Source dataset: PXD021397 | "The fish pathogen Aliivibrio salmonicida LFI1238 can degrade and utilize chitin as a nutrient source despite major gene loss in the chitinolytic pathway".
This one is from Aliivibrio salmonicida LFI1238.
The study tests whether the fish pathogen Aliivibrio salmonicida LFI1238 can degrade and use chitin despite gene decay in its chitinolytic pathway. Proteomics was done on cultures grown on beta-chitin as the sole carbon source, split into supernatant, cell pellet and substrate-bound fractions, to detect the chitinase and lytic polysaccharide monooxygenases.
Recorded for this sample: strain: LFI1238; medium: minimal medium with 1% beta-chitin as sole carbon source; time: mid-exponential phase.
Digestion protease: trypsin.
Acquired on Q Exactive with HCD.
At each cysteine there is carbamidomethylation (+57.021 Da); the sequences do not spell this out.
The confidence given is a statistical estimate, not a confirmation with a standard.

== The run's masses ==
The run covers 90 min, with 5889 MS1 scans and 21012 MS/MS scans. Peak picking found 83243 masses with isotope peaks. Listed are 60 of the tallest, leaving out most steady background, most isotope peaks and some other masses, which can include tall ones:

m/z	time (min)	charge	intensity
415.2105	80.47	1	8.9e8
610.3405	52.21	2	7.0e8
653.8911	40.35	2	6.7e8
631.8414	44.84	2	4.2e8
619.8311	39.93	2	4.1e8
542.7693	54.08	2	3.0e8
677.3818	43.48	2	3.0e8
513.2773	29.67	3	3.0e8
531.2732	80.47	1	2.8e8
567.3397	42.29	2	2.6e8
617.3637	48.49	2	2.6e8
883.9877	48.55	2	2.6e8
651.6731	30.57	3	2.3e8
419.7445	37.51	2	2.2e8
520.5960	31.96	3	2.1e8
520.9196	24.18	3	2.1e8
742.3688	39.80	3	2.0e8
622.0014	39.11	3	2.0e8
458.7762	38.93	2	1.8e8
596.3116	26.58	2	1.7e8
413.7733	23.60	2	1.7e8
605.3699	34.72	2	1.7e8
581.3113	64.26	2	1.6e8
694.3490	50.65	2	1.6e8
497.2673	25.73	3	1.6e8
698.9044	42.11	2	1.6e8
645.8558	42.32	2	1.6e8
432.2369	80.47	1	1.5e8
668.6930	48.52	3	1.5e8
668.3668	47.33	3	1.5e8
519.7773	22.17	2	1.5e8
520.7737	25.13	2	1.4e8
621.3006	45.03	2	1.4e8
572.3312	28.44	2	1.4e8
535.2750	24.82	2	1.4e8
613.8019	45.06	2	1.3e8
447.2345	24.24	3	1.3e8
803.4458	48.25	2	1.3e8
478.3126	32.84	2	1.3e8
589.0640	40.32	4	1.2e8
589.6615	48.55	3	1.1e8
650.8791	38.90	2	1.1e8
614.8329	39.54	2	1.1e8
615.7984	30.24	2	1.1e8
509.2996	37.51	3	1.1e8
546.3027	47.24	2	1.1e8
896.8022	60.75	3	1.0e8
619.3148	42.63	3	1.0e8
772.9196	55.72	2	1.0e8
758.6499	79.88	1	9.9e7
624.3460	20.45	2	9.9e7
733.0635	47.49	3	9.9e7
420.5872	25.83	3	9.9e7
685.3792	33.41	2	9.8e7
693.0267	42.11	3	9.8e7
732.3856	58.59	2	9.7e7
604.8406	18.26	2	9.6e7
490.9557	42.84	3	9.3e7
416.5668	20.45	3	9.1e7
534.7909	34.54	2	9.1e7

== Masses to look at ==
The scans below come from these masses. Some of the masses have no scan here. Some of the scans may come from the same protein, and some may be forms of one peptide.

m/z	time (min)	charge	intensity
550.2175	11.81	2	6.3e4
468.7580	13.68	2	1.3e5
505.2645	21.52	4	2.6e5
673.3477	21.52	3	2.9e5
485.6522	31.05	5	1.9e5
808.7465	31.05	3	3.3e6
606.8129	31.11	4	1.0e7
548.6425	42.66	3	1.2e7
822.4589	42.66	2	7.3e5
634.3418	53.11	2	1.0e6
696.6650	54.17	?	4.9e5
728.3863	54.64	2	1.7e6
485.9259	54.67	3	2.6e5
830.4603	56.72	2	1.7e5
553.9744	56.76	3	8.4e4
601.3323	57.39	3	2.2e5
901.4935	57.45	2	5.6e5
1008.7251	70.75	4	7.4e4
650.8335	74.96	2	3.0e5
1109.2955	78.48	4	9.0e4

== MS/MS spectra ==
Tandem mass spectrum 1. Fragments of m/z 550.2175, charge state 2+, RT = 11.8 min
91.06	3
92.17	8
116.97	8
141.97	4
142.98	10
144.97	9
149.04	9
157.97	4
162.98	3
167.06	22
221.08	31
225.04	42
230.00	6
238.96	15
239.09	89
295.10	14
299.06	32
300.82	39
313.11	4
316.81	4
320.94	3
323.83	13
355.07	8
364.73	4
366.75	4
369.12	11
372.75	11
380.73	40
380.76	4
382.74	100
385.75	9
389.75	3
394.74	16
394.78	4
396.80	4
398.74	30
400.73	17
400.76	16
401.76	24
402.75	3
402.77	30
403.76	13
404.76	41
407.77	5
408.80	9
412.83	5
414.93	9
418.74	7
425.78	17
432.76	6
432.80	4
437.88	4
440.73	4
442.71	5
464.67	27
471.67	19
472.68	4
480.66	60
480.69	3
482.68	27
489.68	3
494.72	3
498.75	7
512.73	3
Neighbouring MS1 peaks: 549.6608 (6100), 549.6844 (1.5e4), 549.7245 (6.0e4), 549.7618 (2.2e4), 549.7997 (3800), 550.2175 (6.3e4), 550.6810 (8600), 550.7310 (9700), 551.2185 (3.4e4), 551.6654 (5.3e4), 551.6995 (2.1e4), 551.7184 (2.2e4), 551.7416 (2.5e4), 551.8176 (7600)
Rank 1: unknown

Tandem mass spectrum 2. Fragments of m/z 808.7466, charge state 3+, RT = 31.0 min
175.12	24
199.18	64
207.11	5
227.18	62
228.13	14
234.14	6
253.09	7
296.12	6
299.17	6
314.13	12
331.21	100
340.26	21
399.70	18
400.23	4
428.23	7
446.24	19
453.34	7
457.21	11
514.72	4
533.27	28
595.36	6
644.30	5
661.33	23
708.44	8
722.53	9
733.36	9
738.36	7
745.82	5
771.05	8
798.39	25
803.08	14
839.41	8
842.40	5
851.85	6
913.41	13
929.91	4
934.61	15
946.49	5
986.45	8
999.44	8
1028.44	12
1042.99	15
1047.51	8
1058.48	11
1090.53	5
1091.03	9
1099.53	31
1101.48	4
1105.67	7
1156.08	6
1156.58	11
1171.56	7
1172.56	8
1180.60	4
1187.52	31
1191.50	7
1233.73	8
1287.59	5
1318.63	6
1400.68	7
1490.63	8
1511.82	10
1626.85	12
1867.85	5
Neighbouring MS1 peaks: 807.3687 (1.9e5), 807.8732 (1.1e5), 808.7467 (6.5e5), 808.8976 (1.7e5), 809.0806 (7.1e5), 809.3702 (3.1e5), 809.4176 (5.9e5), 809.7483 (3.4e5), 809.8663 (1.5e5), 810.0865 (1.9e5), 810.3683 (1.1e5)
Rank 1: ILILLRPDGNQYDDHQSNGVR selected as M+1 (prob. 90%)
Peak identities: 175.12 y(1), 199.18 a(2), 227.18 b(2), 253.09 int DH, 331.21 y(3), 340.26 b(3), 428.23 y(4)-NH3, 453.34 b(4), 722.53 b(6), 934.61 b(8), 946.49 b(16)++, 1090.53 y(19)-NH3++, 1091.03 y(19)-NH3++ 13C, 1105.67 b(10), 1233.73 b(11), 1511.82 b(13), 1626.85 b(14)
Another precursor seems to contribute: ETTVSTCTGVEMFR, 2+, precursor 809.36. Ions: 738.36 y(6), 839.41 y(7), 999.44 y(8), 1187.52 y(10)

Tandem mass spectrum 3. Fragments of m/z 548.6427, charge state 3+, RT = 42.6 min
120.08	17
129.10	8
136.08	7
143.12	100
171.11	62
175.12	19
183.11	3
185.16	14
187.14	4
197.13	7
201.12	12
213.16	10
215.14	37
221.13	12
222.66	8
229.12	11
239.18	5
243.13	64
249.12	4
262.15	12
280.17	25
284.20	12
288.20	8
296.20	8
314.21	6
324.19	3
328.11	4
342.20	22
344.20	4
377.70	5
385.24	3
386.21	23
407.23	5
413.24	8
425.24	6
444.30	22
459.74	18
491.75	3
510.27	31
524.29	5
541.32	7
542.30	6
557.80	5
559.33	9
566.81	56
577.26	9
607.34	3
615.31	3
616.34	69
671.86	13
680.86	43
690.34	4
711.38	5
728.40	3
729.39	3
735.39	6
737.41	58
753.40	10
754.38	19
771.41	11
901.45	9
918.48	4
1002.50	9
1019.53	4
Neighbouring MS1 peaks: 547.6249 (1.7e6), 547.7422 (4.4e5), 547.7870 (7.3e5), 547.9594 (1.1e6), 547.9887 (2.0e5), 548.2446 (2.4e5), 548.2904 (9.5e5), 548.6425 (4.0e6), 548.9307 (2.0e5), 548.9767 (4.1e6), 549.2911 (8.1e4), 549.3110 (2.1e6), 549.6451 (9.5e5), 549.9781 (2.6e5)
Rank 1: AVLEVLTFPDDRLR (prob. 99%)
Peak identities: 120.08 imm F, 143.12 a(2), 171.11 b(2), 175.12 y(1), 185.16 int VL-CO, 187.14 int LT-CO, 197.13 int LT-H2O, 201.12 int EV-CO, 213.16 int VL, 215.14 int LT, 221.13 int TF-CO, 222.66 y(3)++, 229.12 int EV, 243.13 int LE, 249.12 int TF, 280.17 y(4)++, 284.20 b(3), 288.20 y(2), 296.20 int VLT-H2O, 314.21 int VLT, 324.19 int VLE-H2O, 328.11 int PDD, 342.20 int VLE, 377.70 y(6)-NH3++, 385.24 a(4), 386.21 y(6)++, 413.24 b(4), 444.30 y(3), 459.74 y(7)++, 510.27 y(8)++, 541.32 y(4)-H2O, 542.30 y(4)-NH3, 557.80 y(9)-H2O++, 559.33 y(4), 566.81 y(9)++, 607.34 y(10)-H2O++, 616.34 y(10)++, 671.86 y(11)-H2O++, 680.86 y(11)++, 728.40 y(12)-H2O++, 737.41 y(12)++, 753.40 y(6)-H2O, 754.38 y(6)-NH3, 771.41 y(6), 901.45 y(7)-NH3, 918.48 y(7), 1002.50 y(8)-NH3, 1019.53 y(8)

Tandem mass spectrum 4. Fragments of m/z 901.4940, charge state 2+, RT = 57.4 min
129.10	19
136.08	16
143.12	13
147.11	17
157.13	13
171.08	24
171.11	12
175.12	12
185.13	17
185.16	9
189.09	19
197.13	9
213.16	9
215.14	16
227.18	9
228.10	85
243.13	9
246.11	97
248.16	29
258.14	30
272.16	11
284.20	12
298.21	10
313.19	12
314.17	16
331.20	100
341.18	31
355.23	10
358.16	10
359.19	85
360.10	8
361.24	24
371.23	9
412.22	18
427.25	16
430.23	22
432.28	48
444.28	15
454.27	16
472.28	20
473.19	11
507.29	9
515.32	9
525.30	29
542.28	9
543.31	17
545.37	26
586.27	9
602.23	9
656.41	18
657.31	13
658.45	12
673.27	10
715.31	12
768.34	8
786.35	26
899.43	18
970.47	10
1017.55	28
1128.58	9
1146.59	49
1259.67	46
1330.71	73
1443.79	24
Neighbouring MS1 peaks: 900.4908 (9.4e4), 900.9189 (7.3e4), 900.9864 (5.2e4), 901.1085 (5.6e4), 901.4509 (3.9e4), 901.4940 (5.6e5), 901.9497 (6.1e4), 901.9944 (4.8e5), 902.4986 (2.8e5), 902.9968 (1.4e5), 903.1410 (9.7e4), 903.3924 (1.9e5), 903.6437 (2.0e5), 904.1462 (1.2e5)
Rank 1: TSGLIALEDDELLALTK (prob. 99%)
Peak identities: 129.10 y(1)-H2O, 143.12 int GL-CO, 147.11 y(1), 157.13 int IA-CO, 171.08 b(2)-H2O, 171.11 int GL, 185.13 int IA, 189.09 b(2), 197.13 int LT-H2O, 215.14 int LT, 227.18 int LI, 228.10 b(3)-H2O, 243.13 int LE, 246.11 b(3), 248.16 y(2), 258.14 int SGL, 284.20 int GLI, 298.21 int LIA, 314.17 int ALE, 331.20 a(4), 341.18 b(4)-H2O, 355.23 int GLIA, 358.16 int LED, 359.19 b(4), 360.10 int EDD, 361.24 y(3), 371.23 int SGLI, 427.25 int IALE, 432.28 y(4), 444.28 a(5), 454.27 b(5)-H2O, 472.28 b(5), 473.19 int LEDD, 515.32 a(6), 525.30 b(6)-H2O, 543.31 b(6), 545.37 y(5), 658.45 y(6), 1017.55 y(9), 1128.58 y(10)-H2O, 1146.59 y(10), 1259.67 y(11), 1330.71 y(12), 1443.79 y(13)

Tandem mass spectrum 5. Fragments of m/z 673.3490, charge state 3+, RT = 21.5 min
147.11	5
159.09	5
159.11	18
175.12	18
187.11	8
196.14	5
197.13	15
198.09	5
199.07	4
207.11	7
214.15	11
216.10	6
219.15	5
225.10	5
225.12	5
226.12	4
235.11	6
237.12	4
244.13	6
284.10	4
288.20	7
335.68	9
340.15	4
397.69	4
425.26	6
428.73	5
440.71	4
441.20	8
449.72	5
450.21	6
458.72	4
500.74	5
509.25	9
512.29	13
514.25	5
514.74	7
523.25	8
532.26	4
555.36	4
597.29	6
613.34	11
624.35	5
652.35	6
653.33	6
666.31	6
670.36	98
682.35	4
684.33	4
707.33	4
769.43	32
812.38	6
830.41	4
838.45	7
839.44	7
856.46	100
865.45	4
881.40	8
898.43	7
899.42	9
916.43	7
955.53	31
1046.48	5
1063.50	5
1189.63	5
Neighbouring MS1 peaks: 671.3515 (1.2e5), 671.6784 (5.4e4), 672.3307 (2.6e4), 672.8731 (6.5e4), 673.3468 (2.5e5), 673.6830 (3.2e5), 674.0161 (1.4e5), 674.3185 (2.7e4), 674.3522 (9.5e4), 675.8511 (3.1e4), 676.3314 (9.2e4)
Rank 1: QLDKESQSFVSVGTSHIR (prob. 99%)
Peak identities: 159.11 int VS-CO, 175.12 y(1), 187.11 int VS, 198.09 int SQ-H2O, 207.11 int SF-CO, 214.15 a(2), 216.10 int SQ, 225.10 int SH, 225.12 b(2)-NH3, 235.11 int SF, 244.13 int DK, 288.20 y(2), 335.68 y(6)++, 340.15 b(3)-NH3, 425.26 y(3), 428.73 y(8)++, 449.72 b(8)-H2O++, 450.21 b(8)-NH3++, 458.72 b(8)++, 512.29 y(4), 523.25 b(9)-H2O++, 532.26 b(9)++, 597.29 b(5)-NH3, 613.34 y(5), 652.35 y(6)-H2O, 653.33 y(6)-NH3, 670.36 y(6), 684.33 b(6)-NH3, 769.43 y(7), 812.38 b(7)-NH3, 838.45 y(8)-H2O, 839.44 y(8)-NH3, 856.46 y(8), 898.43 b(8)-H2O, 916.43 b(8), 955.53 y(9), 1046.48 b(9)-NH3, 1063.50 b(9), 1189.63 y(11)

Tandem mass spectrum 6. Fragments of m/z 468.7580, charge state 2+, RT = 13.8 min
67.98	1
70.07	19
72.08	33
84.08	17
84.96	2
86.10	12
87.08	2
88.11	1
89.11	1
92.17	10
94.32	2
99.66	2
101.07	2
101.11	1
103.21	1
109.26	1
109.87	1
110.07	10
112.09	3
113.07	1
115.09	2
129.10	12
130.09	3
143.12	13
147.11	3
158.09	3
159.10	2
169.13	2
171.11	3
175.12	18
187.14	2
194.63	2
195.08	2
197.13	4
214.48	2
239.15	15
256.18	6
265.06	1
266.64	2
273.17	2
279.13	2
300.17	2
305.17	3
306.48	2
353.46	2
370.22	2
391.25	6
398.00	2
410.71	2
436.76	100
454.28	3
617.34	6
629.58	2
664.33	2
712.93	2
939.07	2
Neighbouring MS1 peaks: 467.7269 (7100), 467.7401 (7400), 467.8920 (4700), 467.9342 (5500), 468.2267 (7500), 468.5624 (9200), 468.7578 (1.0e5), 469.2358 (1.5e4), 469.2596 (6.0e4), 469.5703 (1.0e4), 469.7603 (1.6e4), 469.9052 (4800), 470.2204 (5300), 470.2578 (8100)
Rank 1: not identified

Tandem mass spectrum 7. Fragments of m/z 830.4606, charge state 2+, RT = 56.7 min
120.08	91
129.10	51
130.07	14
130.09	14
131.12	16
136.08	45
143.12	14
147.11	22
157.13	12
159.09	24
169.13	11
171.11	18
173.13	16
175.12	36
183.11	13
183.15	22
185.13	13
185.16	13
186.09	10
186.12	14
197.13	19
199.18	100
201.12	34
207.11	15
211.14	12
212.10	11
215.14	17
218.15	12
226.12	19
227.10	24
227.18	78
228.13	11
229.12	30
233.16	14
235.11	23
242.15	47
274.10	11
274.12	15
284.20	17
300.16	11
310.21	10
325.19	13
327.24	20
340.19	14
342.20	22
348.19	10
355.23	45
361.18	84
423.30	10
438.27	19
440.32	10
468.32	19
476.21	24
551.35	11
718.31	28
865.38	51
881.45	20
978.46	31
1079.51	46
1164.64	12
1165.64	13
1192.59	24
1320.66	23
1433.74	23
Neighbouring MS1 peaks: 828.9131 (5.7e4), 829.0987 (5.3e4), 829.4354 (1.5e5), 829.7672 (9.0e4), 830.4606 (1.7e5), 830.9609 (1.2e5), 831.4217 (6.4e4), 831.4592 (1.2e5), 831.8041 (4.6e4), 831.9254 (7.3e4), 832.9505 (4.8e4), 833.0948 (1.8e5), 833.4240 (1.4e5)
Rank 1: IILGALTLFNQN(deam)GER (prob. 99%)
Peak identities: 120.08 imm F, 143.12 int LG-CO, 157.13 int AL-CO, 171.11 int LG, 175.12 y(1), 185.13 int AL, 197.13 int LT-H2O, 199.18 a(2), 215.14 int LT, 227.18 b(2), 242.15 int LGA, 284.20 int ILG, 355.23 int ILGA, 361.18 y(3), 440.32 a(5), 468.32 b(5), 476.21 y(4), 718.31 y(6), 865.38 y(7), 978.46 y(8), 1079.51 y(9), 1192.59 y(10), 1320.66 y(12), 1433.74 y(13)

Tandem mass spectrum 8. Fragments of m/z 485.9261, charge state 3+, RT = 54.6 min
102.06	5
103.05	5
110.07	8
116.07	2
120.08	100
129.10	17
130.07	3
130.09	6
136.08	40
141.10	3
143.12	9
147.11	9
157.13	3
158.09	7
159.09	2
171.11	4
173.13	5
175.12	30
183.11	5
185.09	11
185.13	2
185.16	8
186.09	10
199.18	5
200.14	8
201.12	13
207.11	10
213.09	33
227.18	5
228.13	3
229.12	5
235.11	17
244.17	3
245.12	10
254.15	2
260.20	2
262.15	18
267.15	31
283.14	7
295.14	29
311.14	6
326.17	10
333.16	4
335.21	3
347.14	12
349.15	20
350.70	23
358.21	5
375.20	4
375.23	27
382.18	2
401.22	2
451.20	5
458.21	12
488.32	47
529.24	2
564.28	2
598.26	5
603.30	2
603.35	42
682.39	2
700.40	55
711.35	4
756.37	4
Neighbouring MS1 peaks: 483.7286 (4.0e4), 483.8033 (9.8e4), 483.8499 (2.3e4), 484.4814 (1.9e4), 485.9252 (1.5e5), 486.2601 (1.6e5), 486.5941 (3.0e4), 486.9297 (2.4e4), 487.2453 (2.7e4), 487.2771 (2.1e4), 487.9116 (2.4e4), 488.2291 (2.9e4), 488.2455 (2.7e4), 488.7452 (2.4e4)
Rank 1: FFYANLPDILSR (prob. 99%)
Peak identities: 120.08 imm F, 136.08 imm Y, 158.09 y(1)-NH3, 173.13 int LS-CO, 175.12 y(1), 183.11 int LS-H2O, 185.09 int PD-CO, 186.09 int AN, 199.18 int IL-CO, 200.14 int NL-CO, 201.12 int LS, 207.11 int YA-CO, 213.09 int PD, 227.18 int IL, 228.13 int NL, 229.12 int DI, 235.11 int YA, 245.12 y(2)-NH3, 262.15 y(2), 267.15 a(2), 283.14 int FY-CO, 295.14 b(2), 311.14 int FY, 326.17 int LPD, 349.15 int YAN, 350.70 y(6)++, 358.21 y(3)-NH3, 375.23 y(3), 382.18 int FYA, 458.21 b(3), 488.32 y(4), 529.24 b(4), 603.35 y(5), 682.39 y(6)-H2O, 700.40 y(6), 756.37 b(6)

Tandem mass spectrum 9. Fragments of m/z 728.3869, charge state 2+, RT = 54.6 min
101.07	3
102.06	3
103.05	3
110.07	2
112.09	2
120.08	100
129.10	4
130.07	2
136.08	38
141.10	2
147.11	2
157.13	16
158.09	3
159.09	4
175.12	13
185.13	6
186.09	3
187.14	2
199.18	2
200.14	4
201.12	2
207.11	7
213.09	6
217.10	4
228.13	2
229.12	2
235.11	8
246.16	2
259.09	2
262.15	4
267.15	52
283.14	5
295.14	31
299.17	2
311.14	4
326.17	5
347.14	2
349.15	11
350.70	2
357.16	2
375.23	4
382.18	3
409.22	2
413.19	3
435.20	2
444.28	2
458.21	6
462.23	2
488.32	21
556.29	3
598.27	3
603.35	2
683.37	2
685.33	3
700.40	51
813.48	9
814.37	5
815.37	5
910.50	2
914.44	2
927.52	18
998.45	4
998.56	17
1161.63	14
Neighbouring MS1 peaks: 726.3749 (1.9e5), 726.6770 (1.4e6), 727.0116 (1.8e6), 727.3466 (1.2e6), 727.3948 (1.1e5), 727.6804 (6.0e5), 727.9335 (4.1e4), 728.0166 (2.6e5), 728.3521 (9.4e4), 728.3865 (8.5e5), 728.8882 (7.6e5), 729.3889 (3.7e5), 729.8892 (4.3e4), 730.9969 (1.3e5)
The same neutral mass as scan 8, at another charge and at about the same time. The peaks in common include that scan's b(3), y(1), y(2), y(3), y(4), y(5), y(6) and y(6)++.
Rank 1: FFYANLPDILSR (prob. 99%)
Peak identities: 112.09 imm R-NH3, 120.08 imm F, 136.08 imm Y, 158.09 y(1)-NH3, 175.12 y(1), 186.09 int AN, 200.14 int NL-CO, 201.12 int LS, 207.11 int YA-CO, 213.09 int PD, 228.13 int NL, 229.12 int DI, 235.11 int YA, 262.15 y(2), 267.15 a(2), 283.14 int FY-CO, 295.14 b(2), 299.17 int ANL, 311.14 int FY, 326.17 int LPD, 349.15 int YAN, 350.70 y(6)++, 375.23 y(3), 382.18 int FYA, 458.21 b(3), 462.23 int YANL, 488.32 y(4), 603.35 y(5), 683.37 y(6)-NH3, 700.40 y(6), 813.48 y(7), 910.50 y(8)-NH3, 927.52 y(8), 998.56 y(9), 1161.63 y(10)

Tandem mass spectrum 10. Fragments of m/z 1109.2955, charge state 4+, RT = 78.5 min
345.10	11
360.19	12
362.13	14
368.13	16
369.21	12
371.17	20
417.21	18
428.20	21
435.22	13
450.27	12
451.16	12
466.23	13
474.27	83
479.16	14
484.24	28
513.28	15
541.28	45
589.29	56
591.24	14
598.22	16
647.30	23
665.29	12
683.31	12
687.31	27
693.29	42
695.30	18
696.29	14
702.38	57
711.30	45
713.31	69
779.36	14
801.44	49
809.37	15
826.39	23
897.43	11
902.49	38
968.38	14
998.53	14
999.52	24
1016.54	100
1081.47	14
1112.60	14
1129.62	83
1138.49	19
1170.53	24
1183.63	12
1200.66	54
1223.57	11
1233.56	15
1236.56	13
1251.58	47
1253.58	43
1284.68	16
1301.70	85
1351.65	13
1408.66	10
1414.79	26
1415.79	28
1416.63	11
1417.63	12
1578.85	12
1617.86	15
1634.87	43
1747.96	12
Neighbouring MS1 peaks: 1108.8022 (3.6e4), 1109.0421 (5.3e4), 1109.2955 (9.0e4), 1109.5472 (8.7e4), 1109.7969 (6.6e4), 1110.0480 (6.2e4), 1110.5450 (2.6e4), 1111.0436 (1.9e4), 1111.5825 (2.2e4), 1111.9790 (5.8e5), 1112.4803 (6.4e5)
Rank 1: CLYEGETAQIQSHISDTSIILSMDNNRNLDLDSIIAEVR (prob. 60%); or none of these (prob. 40%)
Peak identities: 474.27 y(4), 902.49 y(8), 1112.60 y(10)-H2O, 1301.70 y(23)++

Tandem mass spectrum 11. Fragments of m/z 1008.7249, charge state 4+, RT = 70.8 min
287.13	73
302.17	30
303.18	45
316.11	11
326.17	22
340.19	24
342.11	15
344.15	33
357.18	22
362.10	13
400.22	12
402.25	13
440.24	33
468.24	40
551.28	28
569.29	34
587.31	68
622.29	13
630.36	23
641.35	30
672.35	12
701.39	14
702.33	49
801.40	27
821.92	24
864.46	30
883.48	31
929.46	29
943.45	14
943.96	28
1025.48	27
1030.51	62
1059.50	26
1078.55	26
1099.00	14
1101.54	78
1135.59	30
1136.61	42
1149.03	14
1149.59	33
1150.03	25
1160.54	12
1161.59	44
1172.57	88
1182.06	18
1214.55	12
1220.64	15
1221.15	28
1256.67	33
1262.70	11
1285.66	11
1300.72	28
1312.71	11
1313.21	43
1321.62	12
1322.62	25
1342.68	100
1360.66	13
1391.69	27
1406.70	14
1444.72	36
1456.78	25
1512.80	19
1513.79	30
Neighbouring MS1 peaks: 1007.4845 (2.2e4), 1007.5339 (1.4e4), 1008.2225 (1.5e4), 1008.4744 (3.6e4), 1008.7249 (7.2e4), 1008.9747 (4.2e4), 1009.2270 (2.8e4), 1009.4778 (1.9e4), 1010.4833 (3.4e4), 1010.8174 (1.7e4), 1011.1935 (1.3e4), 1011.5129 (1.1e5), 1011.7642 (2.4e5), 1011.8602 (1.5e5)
Rank 1: TVTPEIQTFIDDMIETM(ox)YDEEGIGLAATQVDFHQR selected as M+2 (prob. 90%); or TVTPEIQTFIDDM(ox)IETMYDEEGIGLAATQVDFHQR selected as M+2 (prob. 10%)
Peak identities under the best match: 302.17 b(3), 303.18 y(2), 316.11 int EEG, 340.19 int PEI, 344.15 int IDD, 357.18 int EGIG, 362.10 int DDM, 400.22 int ATQV, 440.24 y(3), 468.24 int PEIQ, 551.28 y(9)++, 569.29 y(4)-H2O, 587.31 y(4), 641.35 b(6), 702.33 y(5), 801.40 y(6), 929.46 y(7), 943.45 y(17)++, 943.96 y(17)++ 13C, 1030.51 y(8), 1101.54 y(9), 1149.03 y(20)++, 1172.57 y(10), 1285.66 y(11), 1342.68 y(12), 1360.66 b(12), 1512.80 y(14), 1513.79 y(14) 13C

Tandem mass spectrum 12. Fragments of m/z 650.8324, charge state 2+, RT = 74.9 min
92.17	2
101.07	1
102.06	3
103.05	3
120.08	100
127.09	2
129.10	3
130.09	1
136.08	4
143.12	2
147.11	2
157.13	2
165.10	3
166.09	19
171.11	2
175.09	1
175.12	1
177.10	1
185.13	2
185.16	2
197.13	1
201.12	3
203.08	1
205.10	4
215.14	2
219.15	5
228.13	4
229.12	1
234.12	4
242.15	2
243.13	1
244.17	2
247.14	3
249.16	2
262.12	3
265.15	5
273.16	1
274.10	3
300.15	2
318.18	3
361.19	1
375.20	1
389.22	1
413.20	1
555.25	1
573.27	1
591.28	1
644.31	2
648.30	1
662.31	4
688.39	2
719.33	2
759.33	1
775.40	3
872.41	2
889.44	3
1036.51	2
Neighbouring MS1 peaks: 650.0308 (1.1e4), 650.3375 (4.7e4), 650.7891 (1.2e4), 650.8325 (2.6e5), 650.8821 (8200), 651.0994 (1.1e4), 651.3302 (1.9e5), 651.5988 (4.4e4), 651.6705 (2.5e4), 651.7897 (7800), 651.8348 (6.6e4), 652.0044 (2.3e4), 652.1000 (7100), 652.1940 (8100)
Rank 1: none found

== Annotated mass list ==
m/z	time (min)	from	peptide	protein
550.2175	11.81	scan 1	unassigned	-
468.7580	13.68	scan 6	unassigned	-
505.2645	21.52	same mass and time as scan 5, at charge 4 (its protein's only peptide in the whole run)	QLDKESQSFVSVGTSHIR	Exported protein (B6EJH6) (rests on one peptide)
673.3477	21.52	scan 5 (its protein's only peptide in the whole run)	QLDKESQSFVSVGTSHIR	Exported protein (B6EJH6) (rests on one peptide)
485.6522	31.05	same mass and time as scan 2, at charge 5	ILILLRPDGNQYDDHQSNGVR selected as M+1	Extracellular protein (B6EQM9)
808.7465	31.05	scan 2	ILILLRPDGNQYDDHQSNGVR selected as M+1	Extracellular protein (B6EQM9)
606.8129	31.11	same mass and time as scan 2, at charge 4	ILILLRPDGNQYDDHQSNGVR selected as M+1	Extracellular protein (B6EQM9)
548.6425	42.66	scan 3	AVLEVLTFPDDRLR	def
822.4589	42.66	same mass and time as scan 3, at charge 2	AVLEVLTFPDDRLR	def
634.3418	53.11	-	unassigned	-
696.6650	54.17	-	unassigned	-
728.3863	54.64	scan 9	FFYANLPDILSR	HTH-type transcriptional regulator, tetR-family (B6EPH2)
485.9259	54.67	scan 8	FFYANLPDILSR	HTH-type transcriptional regulator, tetR-family (B6EPH2)
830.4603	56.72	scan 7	IILGALTLFNQN(deam)GER	HTH-type transcriptional regulator, tetR-family (B6EPH2)
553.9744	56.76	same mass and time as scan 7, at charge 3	IILGALTLFNQN(deam)GER	HTH-type transcriptional regulator, tetR-family (B6EPH2)
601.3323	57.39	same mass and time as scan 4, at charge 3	TSGLIALEDDELLALTK	HTH-type transcriptional regulator, tetR-family (B6EPH2)
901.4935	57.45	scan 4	TSGLIALEDDELLALTK	HTH-type transcriptional regulator, tetR-family (B6EPH2)
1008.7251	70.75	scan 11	TVTPEIQTFIDDMIETM(ox)YDEEGIGLAATQVDFHQR selected as M+2 (site uncertain)	def
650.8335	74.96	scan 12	unassigned	-
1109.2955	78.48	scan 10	CLYEGETAQIQSHISDTSIILSMDNNRNLDLDSIIAEVR (uncertain)	-

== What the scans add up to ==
- Scans 3 and 11: 2 peptides of Peptide deformylase (def, B6EP21). These scans cover residues 2-15 and 23-57 of its 169 residues.
- Scans 4, 7, 8 and 9: 3 peptides of HTH-type transcriptional regulator, tetR-family (VSAL_I0267, B6EPH2). These scans cover residues 7-21, 98-109 and 137-153 of its 214 residues.